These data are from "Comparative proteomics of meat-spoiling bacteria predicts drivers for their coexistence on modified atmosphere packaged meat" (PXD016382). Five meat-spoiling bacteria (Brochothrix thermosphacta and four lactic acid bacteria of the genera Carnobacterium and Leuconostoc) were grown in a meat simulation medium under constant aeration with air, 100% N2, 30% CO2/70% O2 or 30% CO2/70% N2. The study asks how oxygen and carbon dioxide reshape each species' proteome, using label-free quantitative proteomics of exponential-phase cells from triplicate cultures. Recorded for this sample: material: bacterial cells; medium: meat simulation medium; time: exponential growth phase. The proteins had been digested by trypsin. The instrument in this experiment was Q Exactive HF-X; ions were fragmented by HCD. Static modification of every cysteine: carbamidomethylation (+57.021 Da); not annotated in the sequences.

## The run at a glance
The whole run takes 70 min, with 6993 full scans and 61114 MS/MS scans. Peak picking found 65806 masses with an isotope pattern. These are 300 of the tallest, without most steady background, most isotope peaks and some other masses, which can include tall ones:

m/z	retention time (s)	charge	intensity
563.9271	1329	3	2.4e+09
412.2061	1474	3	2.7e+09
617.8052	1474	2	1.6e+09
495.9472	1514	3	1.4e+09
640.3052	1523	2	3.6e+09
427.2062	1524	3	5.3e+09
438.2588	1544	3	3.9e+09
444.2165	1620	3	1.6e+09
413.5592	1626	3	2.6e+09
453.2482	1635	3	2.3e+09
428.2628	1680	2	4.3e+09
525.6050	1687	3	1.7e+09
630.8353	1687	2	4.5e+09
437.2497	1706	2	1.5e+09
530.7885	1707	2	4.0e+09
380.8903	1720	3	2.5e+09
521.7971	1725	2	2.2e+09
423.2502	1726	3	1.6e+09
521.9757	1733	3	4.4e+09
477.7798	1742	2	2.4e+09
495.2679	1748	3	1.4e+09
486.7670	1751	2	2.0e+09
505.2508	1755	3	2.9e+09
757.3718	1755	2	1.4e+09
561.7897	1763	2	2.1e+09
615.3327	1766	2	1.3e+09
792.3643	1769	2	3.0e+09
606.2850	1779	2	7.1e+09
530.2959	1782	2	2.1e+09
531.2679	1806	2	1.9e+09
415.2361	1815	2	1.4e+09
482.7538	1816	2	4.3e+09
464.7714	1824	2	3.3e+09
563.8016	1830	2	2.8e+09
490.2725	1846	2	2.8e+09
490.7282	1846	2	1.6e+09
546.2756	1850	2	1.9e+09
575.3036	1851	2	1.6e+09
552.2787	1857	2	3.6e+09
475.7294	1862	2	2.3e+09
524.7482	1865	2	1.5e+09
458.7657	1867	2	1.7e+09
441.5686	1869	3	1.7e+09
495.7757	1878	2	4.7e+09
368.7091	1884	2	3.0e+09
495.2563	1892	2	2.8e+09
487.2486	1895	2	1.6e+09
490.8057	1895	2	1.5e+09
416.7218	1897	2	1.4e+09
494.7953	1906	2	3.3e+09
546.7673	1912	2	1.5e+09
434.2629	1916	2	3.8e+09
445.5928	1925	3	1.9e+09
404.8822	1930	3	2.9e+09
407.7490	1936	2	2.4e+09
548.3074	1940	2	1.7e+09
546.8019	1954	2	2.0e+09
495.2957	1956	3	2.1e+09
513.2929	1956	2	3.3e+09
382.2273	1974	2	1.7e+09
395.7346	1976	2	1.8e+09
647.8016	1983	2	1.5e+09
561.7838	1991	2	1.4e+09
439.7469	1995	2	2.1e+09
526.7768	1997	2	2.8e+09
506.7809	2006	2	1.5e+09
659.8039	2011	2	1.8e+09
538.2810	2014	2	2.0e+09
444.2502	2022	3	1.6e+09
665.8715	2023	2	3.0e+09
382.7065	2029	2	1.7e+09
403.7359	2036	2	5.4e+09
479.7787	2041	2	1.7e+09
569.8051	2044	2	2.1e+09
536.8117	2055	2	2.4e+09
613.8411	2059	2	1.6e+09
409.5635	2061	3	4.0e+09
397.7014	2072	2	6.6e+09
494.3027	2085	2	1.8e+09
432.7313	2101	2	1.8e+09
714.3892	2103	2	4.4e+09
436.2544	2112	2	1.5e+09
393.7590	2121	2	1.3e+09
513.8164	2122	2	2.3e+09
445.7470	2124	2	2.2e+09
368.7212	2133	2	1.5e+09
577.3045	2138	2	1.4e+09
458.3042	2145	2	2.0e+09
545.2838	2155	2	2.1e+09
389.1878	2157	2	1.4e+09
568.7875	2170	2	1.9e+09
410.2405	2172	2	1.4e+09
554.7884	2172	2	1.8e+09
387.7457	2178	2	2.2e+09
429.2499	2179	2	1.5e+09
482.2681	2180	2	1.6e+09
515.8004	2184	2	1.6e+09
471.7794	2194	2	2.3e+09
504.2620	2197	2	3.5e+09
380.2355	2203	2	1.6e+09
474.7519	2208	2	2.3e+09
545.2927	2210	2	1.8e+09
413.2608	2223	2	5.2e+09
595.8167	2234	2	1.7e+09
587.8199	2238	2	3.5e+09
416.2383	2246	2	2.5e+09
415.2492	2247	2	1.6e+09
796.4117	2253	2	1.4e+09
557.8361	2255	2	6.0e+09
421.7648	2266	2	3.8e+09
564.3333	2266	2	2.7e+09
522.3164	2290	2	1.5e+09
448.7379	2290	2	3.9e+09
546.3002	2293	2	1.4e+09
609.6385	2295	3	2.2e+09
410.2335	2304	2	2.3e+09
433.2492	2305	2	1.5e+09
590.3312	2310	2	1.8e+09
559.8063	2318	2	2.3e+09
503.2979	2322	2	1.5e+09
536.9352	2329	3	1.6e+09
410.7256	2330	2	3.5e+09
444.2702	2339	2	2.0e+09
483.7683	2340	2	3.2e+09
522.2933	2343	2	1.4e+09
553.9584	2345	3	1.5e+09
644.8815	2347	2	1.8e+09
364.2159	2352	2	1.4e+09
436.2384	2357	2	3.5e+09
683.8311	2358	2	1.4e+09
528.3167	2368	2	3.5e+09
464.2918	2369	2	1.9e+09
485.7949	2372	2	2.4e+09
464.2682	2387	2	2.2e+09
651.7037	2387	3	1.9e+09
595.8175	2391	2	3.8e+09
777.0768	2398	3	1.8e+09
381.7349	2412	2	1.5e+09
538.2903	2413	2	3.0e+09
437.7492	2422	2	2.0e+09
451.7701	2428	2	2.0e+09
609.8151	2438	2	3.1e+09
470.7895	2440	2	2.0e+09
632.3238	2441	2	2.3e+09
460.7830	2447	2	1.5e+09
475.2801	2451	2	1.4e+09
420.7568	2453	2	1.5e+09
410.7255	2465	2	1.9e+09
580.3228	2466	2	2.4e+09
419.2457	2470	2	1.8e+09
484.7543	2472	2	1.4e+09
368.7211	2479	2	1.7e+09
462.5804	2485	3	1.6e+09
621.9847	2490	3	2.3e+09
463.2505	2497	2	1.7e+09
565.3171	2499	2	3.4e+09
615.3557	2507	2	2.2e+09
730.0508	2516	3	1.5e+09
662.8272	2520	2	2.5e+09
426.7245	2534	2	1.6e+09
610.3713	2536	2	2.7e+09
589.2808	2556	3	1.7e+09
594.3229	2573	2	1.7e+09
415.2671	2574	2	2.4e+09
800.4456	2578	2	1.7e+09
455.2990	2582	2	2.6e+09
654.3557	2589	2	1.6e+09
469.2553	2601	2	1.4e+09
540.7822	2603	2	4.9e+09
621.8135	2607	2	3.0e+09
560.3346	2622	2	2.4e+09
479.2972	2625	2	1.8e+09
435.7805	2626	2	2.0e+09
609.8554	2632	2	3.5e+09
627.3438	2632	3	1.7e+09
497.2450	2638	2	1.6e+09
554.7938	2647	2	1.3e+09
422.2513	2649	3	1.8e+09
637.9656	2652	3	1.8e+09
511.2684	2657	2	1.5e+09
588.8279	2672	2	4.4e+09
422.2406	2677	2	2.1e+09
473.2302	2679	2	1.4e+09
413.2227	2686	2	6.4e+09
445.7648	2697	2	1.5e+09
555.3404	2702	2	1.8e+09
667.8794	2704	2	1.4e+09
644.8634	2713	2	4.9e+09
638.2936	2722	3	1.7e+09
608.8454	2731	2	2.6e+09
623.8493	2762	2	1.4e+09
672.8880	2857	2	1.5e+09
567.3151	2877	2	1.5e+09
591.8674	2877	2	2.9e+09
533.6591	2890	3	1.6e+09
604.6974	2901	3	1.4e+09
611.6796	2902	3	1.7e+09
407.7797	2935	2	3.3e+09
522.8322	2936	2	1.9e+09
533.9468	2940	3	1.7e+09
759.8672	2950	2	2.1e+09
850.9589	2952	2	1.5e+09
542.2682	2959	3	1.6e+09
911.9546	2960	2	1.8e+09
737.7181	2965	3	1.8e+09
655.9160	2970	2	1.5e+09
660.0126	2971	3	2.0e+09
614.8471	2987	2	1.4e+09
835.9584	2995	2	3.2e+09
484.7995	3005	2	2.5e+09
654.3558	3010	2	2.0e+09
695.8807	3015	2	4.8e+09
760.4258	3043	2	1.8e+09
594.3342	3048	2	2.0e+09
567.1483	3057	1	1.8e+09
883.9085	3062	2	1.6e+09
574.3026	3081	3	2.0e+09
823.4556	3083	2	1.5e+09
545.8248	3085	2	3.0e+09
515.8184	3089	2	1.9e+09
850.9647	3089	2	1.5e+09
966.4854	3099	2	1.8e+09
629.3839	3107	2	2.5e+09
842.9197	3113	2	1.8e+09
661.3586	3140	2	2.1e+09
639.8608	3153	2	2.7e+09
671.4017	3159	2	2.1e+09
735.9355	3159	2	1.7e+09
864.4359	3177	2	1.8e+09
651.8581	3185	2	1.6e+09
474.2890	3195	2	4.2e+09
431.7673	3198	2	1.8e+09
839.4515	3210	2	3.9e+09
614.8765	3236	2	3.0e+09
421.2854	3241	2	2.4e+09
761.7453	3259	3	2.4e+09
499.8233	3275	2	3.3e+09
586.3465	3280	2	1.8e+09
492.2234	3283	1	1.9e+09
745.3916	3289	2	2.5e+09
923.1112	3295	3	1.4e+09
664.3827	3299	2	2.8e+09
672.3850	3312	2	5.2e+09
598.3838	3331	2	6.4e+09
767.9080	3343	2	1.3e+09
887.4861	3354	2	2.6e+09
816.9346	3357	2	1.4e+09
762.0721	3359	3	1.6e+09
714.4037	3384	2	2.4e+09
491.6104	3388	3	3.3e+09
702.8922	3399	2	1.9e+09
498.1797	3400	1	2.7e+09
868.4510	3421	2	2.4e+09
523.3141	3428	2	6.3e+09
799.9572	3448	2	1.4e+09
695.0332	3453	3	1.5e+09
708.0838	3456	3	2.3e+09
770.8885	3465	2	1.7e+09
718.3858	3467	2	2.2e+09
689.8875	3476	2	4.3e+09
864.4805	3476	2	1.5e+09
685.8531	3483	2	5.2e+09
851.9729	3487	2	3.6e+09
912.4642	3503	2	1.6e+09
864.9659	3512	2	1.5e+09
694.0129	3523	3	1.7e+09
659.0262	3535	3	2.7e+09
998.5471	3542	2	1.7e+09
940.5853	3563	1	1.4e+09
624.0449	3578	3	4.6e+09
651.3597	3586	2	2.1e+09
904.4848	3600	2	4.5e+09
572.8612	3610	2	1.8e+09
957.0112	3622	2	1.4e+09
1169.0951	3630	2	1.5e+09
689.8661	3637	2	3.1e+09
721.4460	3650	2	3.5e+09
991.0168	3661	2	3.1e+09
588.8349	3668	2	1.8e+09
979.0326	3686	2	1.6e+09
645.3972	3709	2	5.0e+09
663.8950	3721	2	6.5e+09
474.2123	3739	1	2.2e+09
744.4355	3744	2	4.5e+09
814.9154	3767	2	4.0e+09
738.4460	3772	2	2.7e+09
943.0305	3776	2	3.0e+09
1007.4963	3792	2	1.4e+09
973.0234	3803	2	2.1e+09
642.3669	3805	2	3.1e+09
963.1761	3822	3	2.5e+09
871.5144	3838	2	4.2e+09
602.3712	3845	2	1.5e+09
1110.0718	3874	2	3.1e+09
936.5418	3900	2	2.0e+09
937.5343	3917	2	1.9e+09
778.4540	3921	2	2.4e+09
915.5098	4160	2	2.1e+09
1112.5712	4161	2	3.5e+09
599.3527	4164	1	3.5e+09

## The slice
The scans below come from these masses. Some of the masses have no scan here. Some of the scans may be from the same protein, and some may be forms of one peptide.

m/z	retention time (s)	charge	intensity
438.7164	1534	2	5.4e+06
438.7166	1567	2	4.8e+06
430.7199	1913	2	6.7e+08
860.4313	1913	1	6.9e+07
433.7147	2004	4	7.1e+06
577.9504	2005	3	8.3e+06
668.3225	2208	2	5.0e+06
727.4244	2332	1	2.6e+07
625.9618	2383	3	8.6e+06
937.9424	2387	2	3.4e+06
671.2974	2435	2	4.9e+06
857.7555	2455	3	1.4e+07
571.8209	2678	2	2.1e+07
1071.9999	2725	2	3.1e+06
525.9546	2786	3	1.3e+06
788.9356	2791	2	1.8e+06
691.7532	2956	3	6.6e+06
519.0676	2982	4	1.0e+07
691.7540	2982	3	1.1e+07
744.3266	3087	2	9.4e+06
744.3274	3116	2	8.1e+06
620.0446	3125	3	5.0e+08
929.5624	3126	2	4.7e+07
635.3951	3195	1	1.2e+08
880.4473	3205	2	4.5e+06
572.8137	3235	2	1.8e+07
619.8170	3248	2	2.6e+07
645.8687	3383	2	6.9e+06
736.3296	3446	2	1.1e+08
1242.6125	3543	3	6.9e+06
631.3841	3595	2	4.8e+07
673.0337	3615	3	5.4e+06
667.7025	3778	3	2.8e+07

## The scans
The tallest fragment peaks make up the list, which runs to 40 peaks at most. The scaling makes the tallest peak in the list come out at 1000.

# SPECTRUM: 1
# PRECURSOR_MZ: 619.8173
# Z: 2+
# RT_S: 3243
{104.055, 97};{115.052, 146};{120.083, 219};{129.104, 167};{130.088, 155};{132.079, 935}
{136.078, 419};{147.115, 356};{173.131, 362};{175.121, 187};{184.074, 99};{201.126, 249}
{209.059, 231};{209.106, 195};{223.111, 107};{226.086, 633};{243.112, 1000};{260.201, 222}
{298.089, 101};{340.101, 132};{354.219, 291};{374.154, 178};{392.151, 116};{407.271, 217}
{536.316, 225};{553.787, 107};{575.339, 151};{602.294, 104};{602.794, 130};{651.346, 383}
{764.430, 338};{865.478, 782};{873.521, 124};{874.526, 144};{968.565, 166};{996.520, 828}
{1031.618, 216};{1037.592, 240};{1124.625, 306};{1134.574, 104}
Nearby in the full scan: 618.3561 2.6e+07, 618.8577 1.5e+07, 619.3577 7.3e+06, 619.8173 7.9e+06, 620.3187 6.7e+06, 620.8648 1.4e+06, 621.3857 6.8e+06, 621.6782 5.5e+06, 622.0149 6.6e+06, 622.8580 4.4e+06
First choice: NQMTLDEFLK
Assignment confidence: confident
Explained peaks:
* 147.115 = y1
* 260.201 = y2
* 407.271 = y3
* 536.316 = y4
* 651.346 = y5
* 764.430 = y6
* 865.478 = y7
* 996.520 = y8
* 243.112 = b2
* 374.154 = b3
* 129.104 = y1-H2O
* 130.088 = y1-NH3
* 553.787 = y9-H2O^2+
* 226.086 = b2-NH3
* 392.151 = int(DEF)
* 104.055 = immonium M
* 120.083 = immonium F

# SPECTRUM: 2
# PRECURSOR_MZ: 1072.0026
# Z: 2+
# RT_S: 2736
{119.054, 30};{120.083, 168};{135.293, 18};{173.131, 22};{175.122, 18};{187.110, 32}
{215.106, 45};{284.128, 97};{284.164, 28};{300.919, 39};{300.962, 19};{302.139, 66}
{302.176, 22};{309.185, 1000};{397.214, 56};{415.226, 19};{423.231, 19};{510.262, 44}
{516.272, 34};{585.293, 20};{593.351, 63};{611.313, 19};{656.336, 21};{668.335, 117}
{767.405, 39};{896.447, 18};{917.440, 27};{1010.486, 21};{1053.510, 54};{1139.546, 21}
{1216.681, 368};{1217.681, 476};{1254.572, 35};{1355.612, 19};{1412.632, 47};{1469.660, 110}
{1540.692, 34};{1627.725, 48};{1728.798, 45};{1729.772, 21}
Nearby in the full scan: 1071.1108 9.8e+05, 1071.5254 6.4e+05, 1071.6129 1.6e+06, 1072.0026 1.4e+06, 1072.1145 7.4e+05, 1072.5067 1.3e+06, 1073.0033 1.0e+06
First choice: DVSITSAGGTDENEVGTSFEK
Assignment confidence: confident
Explained peaks:
* 423.231 = y3
* 510.262 = y4
* 611.313 = y5
* 668.335 = y6
* 767.405 = y7
* 896.447 = y8
* 1010.486 = y9
* 1139.546 = y10
* 1254.572 = y11
* 1355.612 = y12
* 1412.632 = y13
* 1469.660 = y14
* 1540.692 = y15
* 1627.725 = y16
* 1728.798 = y17
* 215.106 = b2
* 302.139 = b3
* 415.226 = b4
* 516.272 = b5
* 284.128 = b3-H2O
* 397.214 = b4-H2O
* 585.293 = b6-H2O
* 656.336 = b7-H2O
* 187.110 = a2
* 284.164 = int(SIT-H2O)
* 302.176 = int(SIT)
* 120.083 = immonium F

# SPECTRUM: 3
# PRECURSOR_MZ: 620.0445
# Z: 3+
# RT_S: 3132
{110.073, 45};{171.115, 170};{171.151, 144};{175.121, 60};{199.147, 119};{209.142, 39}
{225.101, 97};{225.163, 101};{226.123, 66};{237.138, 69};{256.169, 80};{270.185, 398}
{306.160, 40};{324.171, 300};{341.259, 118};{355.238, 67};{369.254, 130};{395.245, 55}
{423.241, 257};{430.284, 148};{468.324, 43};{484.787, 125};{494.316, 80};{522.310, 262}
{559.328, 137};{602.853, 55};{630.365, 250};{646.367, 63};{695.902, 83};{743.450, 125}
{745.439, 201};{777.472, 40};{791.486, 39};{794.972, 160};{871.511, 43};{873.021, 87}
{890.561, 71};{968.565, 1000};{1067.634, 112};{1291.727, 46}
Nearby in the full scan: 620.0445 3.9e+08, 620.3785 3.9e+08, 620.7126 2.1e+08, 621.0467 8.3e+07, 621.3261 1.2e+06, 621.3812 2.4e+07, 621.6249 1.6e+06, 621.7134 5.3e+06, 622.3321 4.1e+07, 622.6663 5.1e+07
First choice: LGVVVVSHVPQIAEGVVR
Assignment confidence: confident
Explained peaks:
* 175.121 = y1
* 430.284 = y4
* 559.328 = y5
* 630.365 = y6
* 743.450 = y7
* 871.511 = y8
* 968.565 = y9
* 484.787 = y9^2+
* 1067.634 = y10
* 602.853 = y11^2+
* 1291.727 = y12
* 646.367 = y12^2+
* 695.902 = y13^2+
* 745.439 = y14^2+
* 794.972 = y15^2+
* 873.021 = y17^2+
* 171.115 = b2
* 270.185 = b3
* 369.254 = b4
* 468.324 = b5
* 791.486 = b8
* 890.561 = b9
* 341.259 = a4
* 171.151 = int(VV-CO)
* 199.147 = int(VV)
* 209.142 = int(HV-CO)
* 225.101 = int(SH)
* 226.123 = int(PQ)
* 237.138 = int(HV)
* 256.169 = int(GVV)
* 306.160 = int(VSH-H2O)
* 324.171 = int(VSH)
* 355.238 = int(GVVV)
* 423.241 = int(VVSH)
* 110.073 = immonium H

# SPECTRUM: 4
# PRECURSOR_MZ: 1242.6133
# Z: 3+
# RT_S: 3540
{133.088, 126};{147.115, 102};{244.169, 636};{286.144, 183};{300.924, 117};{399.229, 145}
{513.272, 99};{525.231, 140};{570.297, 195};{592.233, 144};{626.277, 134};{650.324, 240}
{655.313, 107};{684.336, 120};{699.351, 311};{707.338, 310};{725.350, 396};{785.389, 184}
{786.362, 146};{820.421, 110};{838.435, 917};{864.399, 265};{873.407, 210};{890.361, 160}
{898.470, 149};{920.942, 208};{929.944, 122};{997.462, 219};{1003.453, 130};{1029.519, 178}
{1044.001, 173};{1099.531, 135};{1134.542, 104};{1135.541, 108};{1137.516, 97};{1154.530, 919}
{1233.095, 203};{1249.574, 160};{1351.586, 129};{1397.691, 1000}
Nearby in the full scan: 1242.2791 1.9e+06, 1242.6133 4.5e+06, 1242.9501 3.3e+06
First choice: NCHLTVLPYDTDSQTILDLQPDGVMLTNGPGDPK picked at isotope +1
Assignment confidence: probable
Could also be: NCHLTVLPYDTDSQTILDLQ[+0.9840]PDGVMLTNGPGDPK - unlikely
Deamidation and a 13C precursor both add about 1 Da.
Explained peaks, assuming the first:
* 147.115 = y1
* 244.169 = y2
* 513.272 = y5
* 570.297 = y6
* 684.336 = y7
* 785.389 = y8
* 898.470 = y9
* 1029.519 = y10
* 1397.691 = y14
* 699.351 = y14^2+
* 525.231 = b4
* 626.277 = b5
* 725.350 = b6
* 838.435 = b7
* 873.407 = b15^2+
* 929.944 = b16^2+
* 1044.001 = b18^2+
* 707.338 = b6-H2O
* 820.421 = b7-H2O
* 864.399 = b15-H2O^2+
* 920.942 = b16-H2O^2+
* 592.233 = int(PYDTD)

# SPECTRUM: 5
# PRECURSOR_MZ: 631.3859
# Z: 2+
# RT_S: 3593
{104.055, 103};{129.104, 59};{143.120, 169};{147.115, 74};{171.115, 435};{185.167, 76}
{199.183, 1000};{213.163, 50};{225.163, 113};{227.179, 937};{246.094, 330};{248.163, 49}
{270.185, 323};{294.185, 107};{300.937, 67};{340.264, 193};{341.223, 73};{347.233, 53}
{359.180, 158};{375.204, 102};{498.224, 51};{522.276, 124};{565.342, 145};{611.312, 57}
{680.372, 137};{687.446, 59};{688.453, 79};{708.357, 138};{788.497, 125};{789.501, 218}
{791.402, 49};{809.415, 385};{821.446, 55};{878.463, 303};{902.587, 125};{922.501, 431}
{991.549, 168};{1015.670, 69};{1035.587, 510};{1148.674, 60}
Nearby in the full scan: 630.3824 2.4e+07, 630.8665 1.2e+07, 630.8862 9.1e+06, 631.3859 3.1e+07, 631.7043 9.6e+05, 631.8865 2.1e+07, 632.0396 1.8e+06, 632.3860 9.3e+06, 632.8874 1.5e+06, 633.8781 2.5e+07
First choice: LLLLEDGTIFK
Assignment confidence: confident
Explained peaks:
* 147.115 = y1
* 294.185 = y2
* 565.342 = y5
* 680.372 = y6
* 809.415 = y7
* 922.501 = y8
* 1035.587 = y9
* 1148.674 = y10
* 227.179 = b2
* 340.264 = b3
* 129.104 = y1-H2O
* 791.402 = y7-H2O
* 199.183 = a2
Likely also present: MNLLTGLGIVTK/2 at m/z 630.38, with b2 246.094, y2 248.163, y3 347.233, b3 359.180, y7 687.446, y8 788.497

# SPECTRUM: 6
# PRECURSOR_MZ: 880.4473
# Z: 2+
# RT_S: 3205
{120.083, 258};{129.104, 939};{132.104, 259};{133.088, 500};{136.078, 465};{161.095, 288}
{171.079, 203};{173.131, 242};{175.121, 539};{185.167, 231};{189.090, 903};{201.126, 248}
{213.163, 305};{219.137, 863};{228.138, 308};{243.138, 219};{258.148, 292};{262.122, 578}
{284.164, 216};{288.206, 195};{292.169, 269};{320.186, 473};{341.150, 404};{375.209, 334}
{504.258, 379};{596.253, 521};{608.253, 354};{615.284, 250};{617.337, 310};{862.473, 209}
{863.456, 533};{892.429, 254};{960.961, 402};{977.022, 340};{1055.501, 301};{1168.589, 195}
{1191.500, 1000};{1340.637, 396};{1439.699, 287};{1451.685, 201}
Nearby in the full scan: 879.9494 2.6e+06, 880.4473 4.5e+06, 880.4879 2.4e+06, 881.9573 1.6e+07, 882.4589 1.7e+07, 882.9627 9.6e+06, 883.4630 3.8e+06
First choice: KYPENPYYLDGVTSI picked at isotope +1
Assignment confidence: confident
Explained peaks:
* 132.104 = y1
* 219.137 = y2
* 320.186 = y3
* 292.169 = b2
* 892.429 = b7
* 1055.501 = b8
* 1168.589 = b9
* 1340.637 = b11
* 1439.699 = b12
* 201.126 = y2-H2O
* 615.284 = b5-NH3
* 258.148 = int(GVT)
* 341.150 = int(PEN)
* 136.078 = immonium Y

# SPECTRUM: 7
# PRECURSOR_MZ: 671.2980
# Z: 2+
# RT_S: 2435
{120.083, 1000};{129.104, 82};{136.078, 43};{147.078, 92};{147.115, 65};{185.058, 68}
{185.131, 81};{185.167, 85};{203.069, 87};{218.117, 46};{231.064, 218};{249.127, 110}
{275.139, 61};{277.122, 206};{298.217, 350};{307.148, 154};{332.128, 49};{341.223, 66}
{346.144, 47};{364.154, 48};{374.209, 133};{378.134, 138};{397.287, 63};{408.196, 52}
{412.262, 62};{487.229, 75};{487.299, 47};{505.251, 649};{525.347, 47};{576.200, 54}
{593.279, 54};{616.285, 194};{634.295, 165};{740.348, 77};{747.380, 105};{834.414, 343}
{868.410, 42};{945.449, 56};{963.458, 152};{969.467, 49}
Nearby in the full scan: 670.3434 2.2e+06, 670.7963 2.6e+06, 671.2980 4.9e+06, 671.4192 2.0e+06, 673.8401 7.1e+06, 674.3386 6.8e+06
First choice: DDFESIEPTCK picked at isotope +1
Assignment confidence: confident
Explained peaks:
* 147.115 = y1
* 307.148 = y2
* 408.196 = y3
* 505.251 = y4
* 634.295 = y5
* 747.380 = y6
* 834.414 = y7
* 963.458 = y8
* 231.064 = b2
* 378.134 = b3
* 129.104 = y1-H2O
* 616.285 = y5-H2O
* 945.449 = y8-H2O
* 576.200 = b5-H2O
* 203.069 = a2
* 249.127 = int(FE-CO)
* 277.122 = int(FE)
* 346.144 = int(FES-H2O)
* 364.154 = int(FES)
* 120.083 = immonium F

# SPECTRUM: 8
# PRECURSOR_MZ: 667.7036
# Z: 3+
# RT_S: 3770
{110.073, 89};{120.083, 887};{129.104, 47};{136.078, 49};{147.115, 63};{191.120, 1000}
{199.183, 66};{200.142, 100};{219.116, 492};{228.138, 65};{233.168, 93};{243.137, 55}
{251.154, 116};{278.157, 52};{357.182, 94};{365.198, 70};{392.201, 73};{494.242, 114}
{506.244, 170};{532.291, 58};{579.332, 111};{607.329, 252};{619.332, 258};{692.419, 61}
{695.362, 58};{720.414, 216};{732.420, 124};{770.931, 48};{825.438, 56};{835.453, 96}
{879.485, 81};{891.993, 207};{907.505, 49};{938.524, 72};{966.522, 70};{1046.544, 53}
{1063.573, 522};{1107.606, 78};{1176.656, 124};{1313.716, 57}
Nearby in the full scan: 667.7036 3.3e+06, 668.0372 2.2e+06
First choice: AFLENLHLPSFIINNMK
Assignment confidence: confident
Explained peaks:
* 147.115 = y1
* 278.157 = y2
* 392.201 = y3
* 506.244 = y4
* 619.332 = y5
* 732.420 = y6
* 879.485 = y7
* 966.522 = y8
* 1063.573 = y9
* 532.291 = y9^2+
* 1176.656 = y10
* 1313.716 = y11
* 770.931 = y13^2+
* 835.453 = y14^2+
* 891.993 = y15^2+
* 219.116 = b2
* 825.438 = b7
* 938.524 = b8
* 129.104 = y1-H2O
* 1046.544 = y9-NH3
* 191.120 = a2
* 200.142 = int(NL-CO)
* 228.138 = int(NL)
* 243.137 = int(LE)
* 251.154 = int(LH)
* 357.182 = int(LEN)
* 365.198 = int(NLH)
* 494.242 = int(ENLH)
* 110.073 = immonium H
* 120.083 = immonium F

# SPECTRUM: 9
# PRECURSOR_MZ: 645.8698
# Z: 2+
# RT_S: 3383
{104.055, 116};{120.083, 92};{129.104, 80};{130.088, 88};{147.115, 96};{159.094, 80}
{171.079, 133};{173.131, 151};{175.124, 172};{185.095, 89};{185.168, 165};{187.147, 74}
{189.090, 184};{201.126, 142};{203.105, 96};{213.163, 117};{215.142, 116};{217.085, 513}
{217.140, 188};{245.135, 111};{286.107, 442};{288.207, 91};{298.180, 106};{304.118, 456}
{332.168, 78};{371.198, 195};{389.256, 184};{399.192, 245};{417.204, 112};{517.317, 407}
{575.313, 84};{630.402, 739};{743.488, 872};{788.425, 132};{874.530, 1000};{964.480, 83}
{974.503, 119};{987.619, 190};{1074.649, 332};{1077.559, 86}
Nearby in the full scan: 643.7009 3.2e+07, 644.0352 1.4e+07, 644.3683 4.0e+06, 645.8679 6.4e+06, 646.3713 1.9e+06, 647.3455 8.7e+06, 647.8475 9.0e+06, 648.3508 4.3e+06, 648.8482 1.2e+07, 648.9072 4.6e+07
First choice: TDSLMLLQTIR
Assignment confidence: confident
Explained peaks:
* 175.124 = y1
* 288.207 = y2
* 389.256 = y3
* 517.317 = y4
* 630.402 = y5
* 743.488 = y6
* 874.530 = y7
* 987.619 = y8
* 1074.649 = y9
* 217.085 = b2
* 304.118 = b3
* 417.204 = b4
* 286.107 = b3-H2O
* 399.192 = b4-H2O
* 189.090 = a2
* 173.131 = int(SL-CO)
* 187.147 = int(TI-CO)
* 201.126 = int(SL)
* 215.142 = int(TI)
* 217.140 = int(LM-CO)
* 245.135 = int(LM)
* 332.168 = int(SLM)
* 104.055 = immonium M

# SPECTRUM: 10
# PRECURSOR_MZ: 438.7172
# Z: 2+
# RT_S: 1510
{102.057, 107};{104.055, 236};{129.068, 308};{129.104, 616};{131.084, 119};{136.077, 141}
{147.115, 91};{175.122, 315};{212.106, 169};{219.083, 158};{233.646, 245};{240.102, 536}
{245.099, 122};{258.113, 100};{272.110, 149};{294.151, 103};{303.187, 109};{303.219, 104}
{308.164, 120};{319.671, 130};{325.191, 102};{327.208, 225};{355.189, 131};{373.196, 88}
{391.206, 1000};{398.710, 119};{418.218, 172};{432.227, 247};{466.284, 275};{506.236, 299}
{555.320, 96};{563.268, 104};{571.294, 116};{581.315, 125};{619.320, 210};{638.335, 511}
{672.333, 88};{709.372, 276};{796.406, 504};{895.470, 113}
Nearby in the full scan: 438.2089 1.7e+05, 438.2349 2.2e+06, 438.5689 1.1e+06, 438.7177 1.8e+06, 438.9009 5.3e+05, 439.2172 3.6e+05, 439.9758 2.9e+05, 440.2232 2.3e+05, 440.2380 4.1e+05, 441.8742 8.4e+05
First choice: EQIDPM[+15.9949]K
Assignment confidence: confident
Explained peaks:
* 147.115 = y1
* 294.151 = y2
* 391.206 = y3
* 506.236 = y4
* 619.320 = y5
* 258.113 = b2
* 129.104 = y1-H2O
* 327.208 = y3-CH4SO
* 373.196 = y3-H2O
* 555.320 = y5-CH4SO
* 240.102 = b2-H2O
* 102.057 = a1
* 104.055 = immonium M
Likely also present: KASMVSAGDYKR/3 at m/z 438.23, with y1 175.122, y2 303.219, b4 418.218, y3 466.284, y4 581.315, y5 638.335, y6 709.372, y7 796.406, y8 895.470

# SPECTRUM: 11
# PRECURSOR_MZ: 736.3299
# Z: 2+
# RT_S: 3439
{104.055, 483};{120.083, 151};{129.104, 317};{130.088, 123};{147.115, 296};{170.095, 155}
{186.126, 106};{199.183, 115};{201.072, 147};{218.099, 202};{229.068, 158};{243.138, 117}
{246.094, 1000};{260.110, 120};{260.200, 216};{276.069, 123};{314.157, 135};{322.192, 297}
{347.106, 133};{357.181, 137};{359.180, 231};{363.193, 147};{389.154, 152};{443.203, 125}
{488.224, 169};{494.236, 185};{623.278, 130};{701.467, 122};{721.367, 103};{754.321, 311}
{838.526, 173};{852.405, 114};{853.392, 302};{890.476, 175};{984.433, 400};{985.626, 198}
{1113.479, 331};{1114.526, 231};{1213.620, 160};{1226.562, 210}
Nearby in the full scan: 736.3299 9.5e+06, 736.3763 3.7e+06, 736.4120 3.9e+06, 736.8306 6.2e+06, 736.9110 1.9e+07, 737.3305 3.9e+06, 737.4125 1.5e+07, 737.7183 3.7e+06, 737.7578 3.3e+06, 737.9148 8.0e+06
First choice: MNLEMVMEMTDK
Assignment confidence: confident
Explained peaks:
* 147.115 = y1
* 363.193 = y3
* 494.236 = y4
* 623.278 = y5
* 754.321 = y6
* 853.392 = y7
* 984.433 = y8
* 1113.479 = y9
* 1226.562 = y10
* 246.094 = b2
* 359.180 = b3
* 488.224 = b4
* 129.104 = y1-H2O
* 130.088 = y1-NH3
* 229.068 = b2-NH3
* 218.099 = a2
* 243.138 = int(LE)
* 357.181 = int(NLE)
* 104.055 = immonium M
Likely also present: MGAEVFHSLAAVLK/2 at m/z 736.91, with b3 260.110, y2 260.200, b4 389.154, y7 701.467, y8 838.526, b12 1213.620

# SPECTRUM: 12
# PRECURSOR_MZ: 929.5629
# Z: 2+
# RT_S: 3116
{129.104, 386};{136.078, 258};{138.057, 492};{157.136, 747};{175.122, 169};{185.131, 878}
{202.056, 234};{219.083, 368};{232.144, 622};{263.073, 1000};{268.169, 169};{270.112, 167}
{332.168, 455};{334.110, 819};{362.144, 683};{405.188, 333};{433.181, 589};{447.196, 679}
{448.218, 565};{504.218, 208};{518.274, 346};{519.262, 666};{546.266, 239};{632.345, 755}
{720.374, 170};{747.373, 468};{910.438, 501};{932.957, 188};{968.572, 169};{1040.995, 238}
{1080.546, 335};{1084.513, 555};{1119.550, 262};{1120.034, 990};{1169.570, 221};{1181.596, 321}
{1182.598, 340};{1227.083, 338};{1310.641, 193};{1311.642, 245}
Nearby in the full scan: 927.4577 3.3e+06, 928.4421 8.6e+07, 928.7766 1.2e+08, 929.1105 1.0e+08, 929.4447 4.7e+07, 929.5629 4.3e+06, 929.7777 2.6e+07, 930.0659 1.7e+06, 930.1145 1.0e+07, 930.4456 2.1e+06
First choice: LGVVVVSHVPQIAEGVVR
Assignment confidence: possible
Explained peaks:
* 175.122 = y1

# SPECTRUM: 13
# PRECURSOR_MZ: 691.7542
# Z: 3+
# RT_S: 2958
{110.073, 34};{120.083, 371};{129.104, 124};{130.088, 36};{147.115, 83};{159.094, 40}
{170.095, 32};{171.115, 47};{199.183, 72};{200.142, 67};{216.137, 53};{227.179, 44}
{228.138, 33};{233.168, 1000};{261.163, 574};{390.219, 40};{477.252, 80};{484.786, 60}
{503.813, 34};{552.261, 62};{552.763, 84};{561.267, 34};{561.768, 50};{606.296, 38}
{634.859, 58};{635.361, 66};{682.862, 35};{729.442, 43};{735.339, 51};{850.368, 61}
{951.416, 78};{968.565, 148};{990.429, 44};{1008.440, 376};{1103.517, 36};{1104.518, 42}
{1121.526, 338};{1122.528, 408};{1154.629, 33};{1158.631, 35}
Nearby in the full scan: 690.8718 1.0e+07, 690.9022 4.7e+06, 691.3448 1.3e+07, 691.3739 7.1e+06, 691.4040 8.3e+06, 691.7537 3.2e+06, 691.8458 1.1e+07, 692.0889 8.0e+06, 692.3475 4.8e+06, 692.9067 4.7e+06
First choice: SKLGVVVVSHVPQIAEGVVR
Assignment confidence: possible
Explained peaks:
* 968.565 = y9
* 484.786 = y9^2+
* 216.137 = b2
* 503.813 = b10^2+
* 110.073 = immonium H

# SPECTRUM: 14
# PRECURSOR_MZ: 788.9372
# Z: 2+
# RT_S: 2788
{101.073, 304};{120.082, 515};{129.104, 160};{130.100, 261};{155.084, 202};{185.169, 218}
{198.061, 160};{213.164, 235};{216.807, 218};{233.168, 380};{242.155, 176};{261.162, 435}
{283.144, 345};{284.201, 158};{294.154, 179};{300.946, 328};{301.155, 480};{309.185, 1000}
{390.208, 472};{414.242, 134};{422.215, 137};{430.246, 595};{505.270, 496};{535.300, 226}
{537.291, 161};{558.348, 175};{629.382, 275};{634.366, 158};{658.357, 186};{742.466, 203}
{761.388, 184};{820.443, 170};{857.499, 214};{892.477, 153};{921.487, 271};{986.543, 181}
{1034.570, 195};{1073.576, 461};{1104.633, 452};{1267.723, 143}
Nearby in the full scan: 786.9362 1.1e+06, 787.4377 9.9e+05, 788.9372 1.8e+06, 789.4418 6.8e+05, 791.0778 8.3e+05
First choice: LFEISEDIAKPASR picked at isotope +1
Assignment confidence: confident
Explained peaks:
* 430.246 = y4
* 558.348 = y5
* 629.382 = y6
* 742.466 = y7
* 857.499 = y8
* 986.543 = y9
* 1073.576 = y10
* 537.291 = y10^2+
* 658.357 = y12^2+
* 261.162 = b2
* 390.208 = b3
* 233.168 = a2
* 120.082 = immonium F

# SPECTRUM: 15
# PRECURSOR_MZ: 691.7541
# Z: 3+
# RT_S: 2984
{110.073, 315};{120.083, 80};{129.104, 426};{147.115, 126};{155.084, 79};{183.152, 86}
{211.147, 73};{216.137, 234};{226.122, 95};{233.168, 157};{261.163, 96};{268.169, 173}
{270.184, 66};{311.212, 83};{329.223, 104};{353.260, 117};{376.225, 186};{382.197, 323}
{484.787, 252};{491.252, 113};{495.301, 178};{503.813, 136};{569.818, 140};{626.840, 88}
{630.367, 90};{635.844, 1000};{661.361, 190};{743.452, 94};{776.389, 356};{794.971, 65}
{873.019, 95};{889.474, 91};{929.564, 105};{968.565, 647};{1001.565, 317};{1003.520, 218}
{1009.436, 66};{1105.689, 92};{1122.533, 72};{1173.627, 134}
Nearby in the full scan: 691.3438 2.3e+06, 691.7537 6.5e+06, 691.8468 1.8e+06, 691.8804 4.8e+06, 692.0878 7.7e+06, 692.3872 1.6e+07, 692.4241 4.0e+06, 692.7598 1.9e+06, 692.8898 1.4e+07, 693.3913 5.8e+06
Relative to scan 3, this peptide measures about 215.13 Da heavier. Shared peaks include that scan's y6, y7, y9, y9^2+, y15^2+ and y17^2+. Shifted by that mass: scan 3's b9 to 1105.689 (b11 here).
First choice: SKLGVVVVSHVPQIAEGVVR
Assignment confidence: probable
Explained peaks:
* 630.367 = y6
* 743.452 = y7
* 968.565 = y9
* 484.787 = y9^2+
* 794.971 = y15^2+
* 873.019 = y17^2+
* 929.564 = y18^2+
* 216.137 = b2
* 329.223 = b3
* 503.813 = b10^2+
* 1105.689 = b11
* 311.212 = b3-H2O
* 495.301 = b10-NH3^2+
* 270.184 = int(LGV)
* 110.073 = immonium H

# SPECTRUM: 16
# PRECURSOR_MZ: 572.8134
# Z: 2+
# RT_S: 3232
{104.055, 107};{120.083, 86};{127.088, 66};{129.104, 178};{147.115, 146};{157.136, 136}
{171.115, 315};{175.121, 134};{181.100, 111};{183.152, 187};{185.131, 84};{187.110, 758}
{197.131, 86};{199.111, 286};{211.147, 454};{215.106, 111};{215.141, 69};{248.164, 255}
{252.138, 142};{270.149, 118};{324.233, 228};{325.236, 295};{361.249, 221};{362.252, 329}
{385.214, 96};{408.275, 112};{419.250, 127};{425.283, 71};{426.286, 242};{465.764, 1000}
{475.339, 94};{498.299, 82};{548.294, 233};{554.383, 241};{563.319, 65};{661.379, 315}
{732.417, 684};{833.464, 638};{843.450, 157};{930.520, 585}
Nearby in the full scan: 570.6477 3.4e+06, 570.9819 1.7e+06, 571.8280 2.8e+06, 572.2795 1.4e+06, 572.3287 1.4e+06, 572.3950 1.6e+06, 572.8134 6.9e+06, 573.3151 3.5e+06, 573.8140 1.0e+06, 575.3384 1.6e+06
First choice: DVPTALEMIR
Assignment confidence: confident
Explained peaks:
* 175.121 = y1
* 419.250 = y3
* 548.294 = y4
* 661.379 = y5
* 732.417 = y6
* 833.464 = y7
* 930.520 = y8
* 465.764 = y8^2+
* 215.106 = b2
* 187.110 = a2
* 157.136 = int(AL-CO)
* 171.115 = int(PT-CO)
* 181.100 = int(PT-H2O)
* 185.131 = int(AL)
* 197.131 = int(VP)
* 199.111 = int(PT)
* 252.138 = int(PTA-H2O)
* 270.149 = int(PTA)
* 104.055 = immonium M

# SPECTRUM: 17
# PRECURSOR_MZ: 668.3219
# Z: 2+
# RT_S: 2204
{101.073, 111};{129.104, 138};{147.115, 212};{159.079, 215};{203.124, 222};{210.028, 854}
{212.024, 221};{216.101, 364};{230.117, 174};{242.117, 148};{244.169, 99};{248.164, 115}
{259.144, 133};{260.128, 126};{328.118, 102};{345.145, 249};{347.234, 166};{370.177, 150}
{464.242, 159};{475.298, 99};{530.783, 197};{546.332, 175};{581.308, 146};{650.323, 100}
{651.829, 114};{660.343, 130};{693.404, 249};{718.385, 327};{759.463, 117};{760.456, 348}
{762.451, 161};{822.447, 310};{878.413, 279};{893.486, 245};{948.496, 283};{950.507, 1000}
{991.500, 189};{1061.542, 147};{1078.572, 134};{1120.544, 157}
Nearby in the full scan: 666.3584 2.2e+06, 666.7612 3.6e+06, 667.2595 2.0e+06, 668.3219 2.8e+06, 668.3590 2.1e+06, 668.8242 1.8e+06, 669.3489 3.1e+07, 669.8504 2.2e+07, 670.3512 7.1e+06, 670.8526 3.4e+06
First choice: TNELNNWSETK
Assignment confidence: confident
Explained peaks:
* 147.115 = y1
* 248.164 = y2
* 464.242 = y4
* 650.323 = y5
* 878.413 = y7
* 991.500 = y8
* 1120.544 = y9
* 216.101 = b2
* 345.145 = b3
* 129.104 = y1-H2O
* 328.118 = b3-NH3

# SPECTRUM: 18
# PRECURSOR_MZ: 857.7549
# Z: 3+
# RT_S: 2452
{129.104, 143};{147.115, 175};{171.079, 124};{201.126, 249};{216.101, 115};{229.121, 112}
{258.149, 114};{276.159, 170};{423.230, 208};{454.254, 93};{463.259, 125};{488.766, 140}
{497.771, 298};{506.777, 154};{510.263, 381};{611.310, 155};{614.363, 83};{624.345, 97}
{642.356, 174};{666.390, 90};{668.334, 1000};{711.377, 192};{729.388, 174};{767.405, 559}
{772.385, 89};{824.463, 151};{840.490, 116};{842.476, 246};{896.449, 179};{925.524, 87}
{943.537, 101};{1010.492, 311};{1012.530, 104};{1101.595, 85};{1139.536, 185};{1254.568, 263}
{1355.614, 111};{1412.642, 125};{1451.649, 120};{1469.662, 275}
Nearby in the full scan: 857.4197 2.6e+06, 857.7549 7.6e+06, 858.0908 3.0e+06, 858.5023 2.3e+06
First choice: EVAKDVSITSAGGTDENEVGTSFEK picked at isotope +1
Assignment confidence: confident
Explained peaks:
* 147.115 = y1
* 276.159 = y2
* 423.230 = y3
* 510.263 = y4
* 611.310 = y5
* 668.334 = y6
* 767.405 = y7
* 896.449 = y8
* 1010.492 = y9
* 1139.536 = y10
* 1254.568 = y11
* 1355.614 = y12
* 1412.642 = y13
* 1469.662 = y14
* 229.121 = b2
* 642.356 = b6
* 729.388 = b7
* 842.476 = b8
* 1101.595 = b11
* 129.104 = y1-H2O
* 258.149 = y2-H2O
* 1451.649 = y14-H2O
* 624.345 = b6-H2O
* 711.377 = b7-H2O
* 824.463 = b8-H2O
* 463.259 = b9-H2O^2+
* 506.777 = b10-H2O^2+
* 201.126 = a2
* 614.363 = a6
* 216.101 = int(SAG)

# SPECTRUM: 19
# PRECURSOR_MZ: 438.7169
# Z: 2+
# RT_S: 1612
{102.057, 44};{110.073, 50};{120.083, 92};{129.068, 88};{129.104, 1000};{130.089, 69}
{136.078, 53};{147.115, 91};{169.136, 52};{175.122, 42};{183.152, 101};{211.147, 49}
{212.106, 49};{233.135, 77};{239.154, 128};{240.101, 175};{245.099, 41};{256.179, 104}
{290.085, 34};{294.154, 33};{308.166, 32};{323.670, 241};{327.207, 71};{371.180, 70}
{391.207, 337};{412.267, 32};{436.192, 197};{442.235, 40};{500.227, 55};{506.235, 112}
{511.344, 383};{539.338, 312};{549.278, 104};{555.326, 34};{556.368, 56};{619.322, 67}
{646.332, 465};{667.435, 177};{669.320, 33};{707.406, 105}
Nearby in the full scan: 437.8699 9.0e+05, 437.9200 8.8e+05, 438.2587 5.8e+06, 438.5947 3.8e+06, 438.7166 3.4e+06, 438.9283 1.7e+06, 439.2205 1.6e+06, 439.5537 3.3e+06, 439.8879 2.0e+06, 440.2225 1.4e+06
The same precursor as scan 10, but 2 min later. Recurring here: that scan's y1, y2, y3, y4 and y5.
First choice: EQIDPM[+15.9949]K
Assignment confidence: confident
Explained peaks:
* 147.115 = y1
* 294.154 = y2
* 391.207 = y3
* 506.235 = y4
* 619.322 = y5
* 129.104 = y1-H2O
* 130.089 = y1-NH3
* 327.207 = y3-CH4SO
* 442.235 = y4-CH4SO
* 555.326 = y5-CH4SO
* 240.101 = b2-H2O
* 102.057 = a1
Likely also present: VRPSVKPICEK/3 at m/z 438.26, with b2 256.179, y3 436.192, b5 539.338, y4 549.278, y5 646.332, b6 667.435

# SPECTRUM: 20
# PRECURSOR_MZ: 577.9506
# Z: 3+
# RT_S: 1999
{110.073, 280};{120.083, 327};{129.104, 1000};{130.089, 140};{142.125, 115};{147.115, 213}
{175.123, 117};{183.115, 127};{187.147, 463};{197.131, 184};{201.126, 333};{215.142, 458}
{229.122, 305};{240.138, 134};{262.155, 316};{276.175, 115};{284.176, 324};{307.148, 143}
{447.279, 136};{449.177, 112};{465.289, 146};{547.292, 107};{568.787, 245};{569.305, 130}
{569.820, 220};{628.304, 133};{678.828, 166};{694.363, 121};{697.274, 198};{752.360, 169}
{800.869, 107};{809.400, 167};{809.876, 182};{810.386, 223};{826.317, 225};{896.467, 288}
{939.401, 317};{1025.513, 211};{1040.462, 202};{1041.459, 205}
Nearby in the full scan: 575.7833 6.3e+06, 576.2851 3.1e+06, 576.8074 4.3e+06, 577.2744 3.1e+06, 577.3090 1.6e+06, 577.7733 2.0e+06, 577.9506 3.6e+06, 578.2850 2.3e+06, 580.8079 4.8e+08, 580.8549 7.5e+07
First choice: IDFTSQNHGYAVDHK
Assignment confidence: confident
Explained peaks:
* 147.115 = y1
* 284.176 = y2
* 628.304 = y11^2+
* 678.828 = y12^2+
* 752.360 = y13^2+
* 809.876 = y14^2+
* 229.122 = b2
* 129.104 = y1-H2O
* 130.089 = y1-NH3
* 800.869 = y14-H2O^2+
* 201.126 = a2
* 110.073 = immonium H
* 120.083 = immonium F

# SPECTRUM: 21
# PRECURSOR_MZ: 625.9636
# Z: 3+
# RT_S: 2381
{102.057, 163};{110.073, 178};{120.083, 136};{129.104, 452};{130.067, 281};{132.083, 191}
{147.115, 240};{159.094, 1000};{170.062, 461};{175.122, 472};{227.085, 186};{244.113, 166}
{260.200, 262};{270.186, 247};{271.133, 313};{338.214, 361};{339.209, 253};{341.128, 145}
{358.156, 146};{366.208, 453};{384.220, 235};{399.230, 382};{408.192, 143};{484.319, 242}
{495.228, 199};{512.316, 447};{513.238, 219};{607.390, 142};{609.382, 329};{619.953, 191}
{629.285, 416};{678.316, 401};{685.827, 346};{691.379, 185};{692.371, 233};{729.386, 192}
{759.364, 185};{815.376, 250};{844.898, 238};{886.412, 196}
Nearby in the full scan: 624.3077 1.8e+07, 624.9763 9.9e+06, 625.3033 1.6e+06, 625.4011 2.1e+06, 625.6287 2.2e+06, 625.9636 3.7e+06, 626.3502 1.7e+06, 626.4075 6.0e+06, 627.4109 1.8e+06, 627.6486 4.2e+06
First choice: WGNFINQEAHGEETSR picked at isotope +1
Assignment confidence: confident
Explained peaks:
* 175.122 = y1
* 678.316 = y6
* 815.376 = y7
* 408.192 = y7^2+
* 886.412 = y8
* 629.285 = y11^2+
* 685.827 = y12^2+
* 759.364 = y13^2+
* 844.898 = y15^2+
* 244.113 = b2
* 358.156 = b3
* 341.128 = b3-NH3
* 619.953 = parent-NH3^3+
* 102.057 = immonium E
* 110.073 = immonium H
* 120.083 = immonium F
* 159.094 = immonium W

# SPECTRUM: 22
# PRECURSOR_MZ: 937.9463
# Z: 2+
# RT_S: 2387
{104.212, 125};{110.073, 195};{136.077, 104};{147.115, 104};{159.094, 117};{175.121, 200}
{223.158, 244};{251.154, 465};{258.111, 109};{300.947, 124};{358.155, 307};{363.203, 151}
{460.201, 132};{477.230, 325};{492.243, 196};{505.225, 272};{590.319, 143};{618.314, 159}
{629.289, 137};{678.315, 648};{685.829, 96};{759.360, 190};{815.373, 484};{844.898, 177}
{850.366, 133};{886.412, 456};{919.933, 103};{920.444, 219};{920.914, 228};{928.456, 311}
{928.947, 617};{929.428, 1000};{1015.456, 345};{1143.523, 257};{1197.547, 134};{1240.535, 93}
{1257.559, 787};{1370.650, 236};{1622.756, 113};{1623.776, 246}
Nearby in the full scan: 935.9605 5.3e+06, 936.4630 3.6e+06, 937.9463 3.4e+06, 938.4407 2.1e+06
First choice: WGNFINQEAHGEETSR
Assignment confidence: probable
Explained peaks:
* 175.121 = y1
* 363.203 = y3
* 492.243 = y4
* 678.315 = y6
* 815.373 = y7
* 886.412 = y8
* 1015.456 = y9
* 1143.523 = y10
* 1257.559 = y11
* 629.289 = y11^2+
* 1370.650 = y12
* 685.829 = y12^2+
* 759.360 = y13^2+
* 844.898 = y15^2+
* 358.155 = b3
* 505.225 = b4
* 618.314 = b5
* 1197.547 = b10
* 1240.535 = y11-NH3
* 477.230 = a4
* 590.319 = a5
* 929.428 = parent-NH3^2+
* 258.111 = int(QE)
* 110.073 = immonium H
* 159.094 = immonium W

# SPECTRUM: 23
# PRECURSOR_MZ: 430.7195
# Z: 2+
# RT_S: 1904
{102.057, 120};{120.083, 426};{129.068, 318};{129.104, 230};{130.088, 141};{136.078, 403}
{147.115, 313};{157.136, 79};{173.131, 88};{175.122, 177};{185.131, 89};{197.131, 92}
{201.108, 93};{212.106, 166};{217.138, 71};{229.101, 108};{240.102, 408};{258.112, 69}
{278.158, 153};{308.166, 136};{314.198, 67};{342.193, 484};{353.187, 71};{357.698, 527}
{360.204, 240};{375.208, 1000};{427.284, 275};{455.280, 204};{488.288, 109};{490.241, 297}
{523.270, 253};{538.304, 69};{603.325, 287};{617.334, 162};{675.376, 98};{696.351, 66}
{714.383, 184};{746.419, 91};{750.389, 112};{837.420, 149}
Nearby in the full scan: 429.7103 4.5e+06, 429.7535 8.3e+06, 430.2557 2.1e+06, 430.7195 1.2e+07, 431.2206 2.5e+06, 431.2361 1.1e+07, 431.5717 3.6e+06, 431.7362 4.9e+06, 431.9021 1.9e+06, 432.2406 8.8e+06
Compared with scan 19, the neutral mass is about 15.99 Da lighter. The peaks in common include scan 19's y1. Moved by the same mass: scan 19's y2 to 278.158, y3 to 375.208, y4 to 490.241, y5 to 603.325.
First choice: EQIDPMK
Assignment confidence: confident
Explained peaks:
* 147.115 = y1
* 278.158 = y2
* 375.208 = y3
* 490.241 = y4
* 603.325 = y5
* 258.112 = b2
* 129.104 = y1-H2O
* 130.088 = y1-NH3
* 240.102 = b2-H2O
* 353.187 = b3-H2O
* 102.057 = a1

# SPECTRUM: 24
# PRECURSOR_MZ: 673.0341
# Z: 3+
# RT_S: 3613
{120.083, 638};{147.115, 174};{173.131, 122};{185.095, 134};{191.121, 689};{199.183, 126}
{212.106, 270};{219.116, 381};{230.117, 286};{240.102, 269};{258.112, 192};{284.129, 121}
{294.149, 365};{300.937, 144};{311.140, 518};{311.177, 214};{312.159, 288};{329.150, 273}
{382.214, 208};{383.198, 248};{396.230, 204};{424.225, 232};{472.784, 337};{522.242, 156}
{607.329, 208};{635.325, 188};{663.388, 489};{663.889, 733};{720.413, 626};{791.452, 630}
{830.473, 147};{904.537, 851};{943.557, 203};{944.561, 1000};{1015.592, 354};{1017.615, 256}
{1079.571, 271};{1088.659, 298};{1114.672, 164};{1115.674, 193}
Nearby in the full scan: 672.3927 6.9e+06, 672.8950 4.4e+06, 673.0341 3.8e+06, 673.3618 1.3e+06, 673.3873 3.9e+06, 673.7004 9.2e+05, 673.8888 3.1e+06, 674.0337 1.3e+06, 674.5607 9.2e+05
Against scan 8, this peptide measures about 15.99 Da heavier. Shared peaks include that scan's b2 and y1. Moved by the same mass: scan 8's y2 to 294.149, y4 to 522.242, y5 to 635.325, y9 to 1079.571.
First choice: AFLENLHLPSFIINNM[+15.9949]K
Assignment confidence: probable
Explained peaks:
* 147.115 = y1
* 294.149 = y2
* 522.242 = y4
* 635.325 = y5
* 1079.571 = y9
* 219.116 = b2
* 191.121 = a2
* 120.083 = immonium F

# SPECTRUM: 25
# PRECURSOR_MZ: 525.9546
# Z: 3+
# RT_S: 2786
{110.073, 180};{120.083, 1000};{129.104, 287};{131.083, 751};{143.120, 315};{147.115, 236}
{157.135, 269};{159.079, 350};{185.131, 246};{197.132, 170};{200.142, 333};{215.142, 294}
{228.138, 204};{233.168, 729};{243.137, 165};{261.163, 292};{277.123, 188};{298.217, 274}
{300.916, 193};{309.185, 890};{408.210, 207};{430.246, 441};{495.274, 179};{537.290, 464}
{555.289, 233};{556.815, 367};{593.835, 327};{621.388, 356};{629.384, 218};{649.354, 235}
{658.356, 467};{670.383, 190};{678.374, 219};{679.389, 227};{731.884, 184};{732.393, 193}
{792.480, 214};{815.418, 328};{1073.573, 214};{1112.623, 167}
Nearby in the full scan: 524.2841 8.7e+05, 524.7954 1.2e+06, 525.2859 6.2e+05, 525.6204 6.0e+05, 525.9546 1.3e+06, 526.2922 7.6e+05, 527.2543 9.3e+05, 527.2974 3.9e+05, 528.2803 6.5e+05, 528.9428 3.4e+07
First choice: LFEISEDIAKPASR
Assignment confidence: probable
Explained peaks:
* 430.246 = y4
* 629.384 = y6
* 1073.573 = y10
* 537.290 = y10^2+
* 593.835 = y11^2+
* 658.356 = y12^2+
* 731.884 = y13^2+
* 261.163 = b2
* 233.168 = a2
* 120.083 = immonium F
* 732.393 = y13^2+ M+1

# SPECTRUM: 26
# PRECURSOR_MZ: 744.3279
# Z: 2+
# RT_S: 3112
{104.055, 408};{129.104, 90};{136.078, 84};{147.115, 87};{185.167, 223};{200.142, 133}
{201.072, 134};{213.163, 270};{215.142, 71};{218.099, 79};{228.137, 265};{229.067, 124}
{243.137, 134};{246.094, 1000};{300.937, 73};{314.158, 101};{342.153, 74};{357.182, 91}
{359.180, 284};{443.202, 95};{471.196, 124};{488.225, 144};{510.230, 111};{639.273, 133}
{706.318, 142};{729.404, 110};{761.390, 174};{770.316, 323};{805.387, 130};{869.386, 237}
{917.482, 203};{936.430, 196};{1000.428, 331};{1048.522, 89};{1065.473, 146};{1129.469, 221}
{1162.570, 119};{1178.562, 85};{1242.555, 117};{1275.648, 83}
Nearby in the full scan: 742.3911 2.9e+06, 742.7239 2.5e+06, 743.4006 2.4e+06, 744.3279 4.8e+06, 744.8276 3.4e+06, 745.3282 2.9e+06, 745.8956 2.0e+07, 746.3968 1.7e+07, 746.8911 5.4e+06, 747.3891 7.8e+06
Relative to scan 11, the neutral mass is about 16.00 Da heavier. Shared peaks include scan 11's b2, b3, b4 and y1. Shifted by that mass: that scan's y4 to 510.230, y5 to 639.273, y6 to 770.316, y7 to 869.386, y8 to 1000.428.
First choice: MNLEMVMEM[+15.9949]TDK
Assignment confidence: confident
Explained peaks:
* 147.115 = y1
* 510.230 = y4
* 639.273 = y5
* 770.316 = y6
* 869.386 = y7
* 1000.428 = y8
* 1129.469 = y9
* 1242.555 = y10
* 246.094 = b2
* 359.180 = b3
* 488.225 = b4
* 129.104 = y1-H2O
* 706.318 = y6-CH4SO
* 805.387 = y7-CH4SO
* 936.430 = y8-CH4SO
* 1065.473 = y9-CH4SO
* 1178.562 = y10-CH4SO
* 229.067 = b2-NH3
* 342.153 = b3-NH3
* 471.196 = b4-NH3
* 218.099 = a2
* 200.142 = int(NL-CO)
* 215.142 = int(LE-CO)
* 228.137 = int(NL)
* 243.137 = int(LE)
* 357.182 = int(NLE)
* 104.055 = immonium M

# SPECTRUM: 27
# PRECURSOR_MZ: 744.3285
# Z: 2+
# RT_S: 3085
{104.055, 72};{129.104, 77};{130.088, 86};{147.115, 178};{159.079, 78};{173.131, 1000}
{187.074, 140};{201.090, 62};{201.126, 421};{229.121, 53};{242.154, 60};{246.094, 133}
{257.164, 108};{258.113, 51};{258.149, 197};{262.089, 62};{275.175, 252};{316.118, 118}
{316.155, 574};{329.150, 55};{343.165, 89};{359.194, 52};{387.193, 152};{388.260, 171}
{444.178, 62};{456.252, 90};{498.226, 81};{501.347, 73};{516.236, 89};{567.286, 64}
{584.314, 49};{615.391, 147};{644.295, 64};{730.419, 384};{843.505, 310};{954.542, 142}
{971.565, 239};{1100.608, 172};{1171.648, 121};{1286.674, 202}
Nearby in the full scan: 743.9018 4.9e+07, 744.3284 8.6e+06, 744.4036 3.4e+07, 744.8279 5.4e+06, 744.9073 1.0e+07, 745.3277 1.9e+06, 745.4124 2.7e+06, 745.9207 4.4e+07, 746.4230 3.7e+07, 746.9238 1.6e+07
First choice: MNLEM[+15.9949]VMEMTDK
Assignment confidence: unlikely
Could also be: MNLEMVM[+15.9949]EMTDK - unlikely; MNLEMVMEM[+15.9949]TDK - unlikely
These differ only in where the modification sits.
Explained peaks, assuming the first:
* 147.115 = y1
* 246.094 = b2
* 130.088 = y1-NH3
* 104.055 = immonium M

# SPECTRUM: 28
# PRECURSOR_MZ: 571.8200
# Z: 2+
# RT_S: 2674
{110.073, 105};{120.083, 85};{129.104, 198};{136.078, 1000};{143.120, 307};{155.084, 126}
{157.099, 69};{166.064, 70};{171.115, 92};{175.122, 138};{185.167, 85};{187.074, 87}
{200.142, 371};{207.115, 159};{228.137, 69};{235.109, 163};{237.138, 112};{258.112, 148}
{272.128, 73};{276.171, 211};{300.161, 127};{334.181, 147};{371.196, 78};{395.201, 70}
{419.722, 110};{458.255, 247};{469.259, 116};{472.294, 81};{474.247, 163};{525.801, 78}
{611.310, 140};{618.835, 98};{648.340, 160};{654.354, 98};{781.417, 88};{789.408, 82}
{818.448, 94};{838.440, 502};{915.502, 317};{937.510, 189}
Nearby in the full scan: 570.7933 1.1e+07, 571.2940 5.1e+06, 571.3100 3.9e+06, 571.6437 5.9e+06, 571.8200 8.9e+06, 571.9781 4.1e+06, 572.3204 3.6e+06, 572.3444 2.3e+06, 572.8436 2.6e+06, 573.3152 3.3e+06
First choice: NIPGISGIDTR
Assignment confidence: confident
Explained peaks:
* 175.122 = y1
* 276.171 = y2
* 648.340 = y6
* 818.448 = y8
* 915.502 = y9
* 458.255 = y9^2+
* 228.137 = b2
* 200.142 = a2

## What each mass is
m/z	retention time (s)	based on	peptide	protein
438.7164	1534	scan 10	EQIDPM[+15.9949]K	dhaM
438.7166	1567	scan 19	EQIDPM[+15.9949]K	dhaM
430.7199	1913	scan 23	EQIDPMK	dhaM
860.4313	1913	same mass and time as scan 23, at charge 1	EQIDPMK	dhaM
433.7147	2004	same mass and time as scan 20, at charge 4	IDFTSQNHGYAVDHK	carA
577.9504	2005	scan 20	IDFTSQNHGYAVDHK	carA
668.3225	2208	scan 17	TNELNNWSETK	mutY
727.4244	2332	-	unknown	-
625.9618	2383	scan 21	WGNFINQEAHGEETSR picked at isotope +1	lgt
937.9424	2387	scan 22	WGNFINQEAHGEETSR	lgt
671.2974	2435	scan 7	DDFESIEPTCK picked at isotope +1	carA
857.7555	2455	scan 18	EVAKDVSITSAGGTDENEVGTSFEK picked at isotope +1	dhaM
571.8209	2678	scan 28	NIPGISGIDTR	carA
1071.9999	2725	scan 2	DVSITSAGGTDENEVGTSFEK	dhaM
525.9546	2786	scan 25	LFEISEDIAKPASR	mutY
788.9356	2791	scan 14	LFEISEDIAKPASR picked at isotope +1	mutY
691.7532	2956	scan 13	SKLGVVVVSHVPQIAEGVVR (only a guess)	dhaM, if the peptide is right
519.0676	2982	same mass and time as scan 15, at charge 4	SKLGVVVVSHVPQIAEGVVR	dhaM
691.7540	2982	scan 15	SKLGVVVVSHVPQIAEGVVR	dhaM
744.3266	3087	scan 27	MNLEM[+15.9949]VMEMTDK (only a guess)	dhaM, if the peptide is right
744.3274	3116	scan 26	MNLEMVMEM[+15.9949]TDK	dhaM
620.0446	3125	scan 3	LGVVVVSHVPQIAEGVVR	dhaM
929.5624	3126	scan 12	LGVVVVSHVPQIAEGVVR (uncertain)	dhaM, if the peptide is right
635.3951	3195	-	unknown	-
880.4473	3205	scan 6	KYPENPYYLDGVTSI picked at isotope +1	lgt
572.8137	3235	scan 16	DVPTALEMIR	carA
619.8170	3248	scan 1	NQMTLDEFLK	carA
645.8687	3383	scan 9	TDSLMLLQTIR	lgt
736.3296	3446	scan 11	MNLEMVMEMTDK	dhaM
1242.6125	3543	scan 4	NCHLTVLPYDTDSQTILDLQPDGVMLTNGPGDPK picked at isotope +1	carA
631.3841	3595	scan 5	LLLLEDGTIFK	carA
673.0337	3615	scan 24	AFLENLHLPSFIINNM[+15.9949]K	lgt
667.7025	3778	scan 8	AFLENLHLPSFIINNMK	lgt

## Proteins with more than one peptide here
- Scans 1, 4, 5, 7, 16, 20 and 28: 7 peptides of Carbamoyl phosphate synthase small chain (carA, A0A7Z8CX32). These scans cover residues 4-14, 66-76, 92-101, 104-114, 191-234 and 282-296 of its 362 residues.
- Scans 2, 3, 10, 11, 15, 18, 19, 23 and 26: 6 peptides of phosphoenolpyruvate--glycerone phosphotransferase (dhaM, A0A2R8A4K7). These scans cover residues 2-21, 25-49, 73-84 and 115-121 of its 123 residues. Scans 12, 13 and 27 may belong here too.
- Scans 6, 8, 9, 21, 22 and 24: 4 peptides of Phosphatidylglycerol--prolipoprotein diacylglyceryl transferase (lgt, A0A5F0MHL6). These scans cover residues 138-170, 229-239 and 262-276 of its 276 residues.
- Scans 14, 17 and 25: 2 peptides of Adenine DNA glycosylase (mutY, A0A7Z8D1N1). These scans cover residues 2-12 and 157-170 of its 389 residues.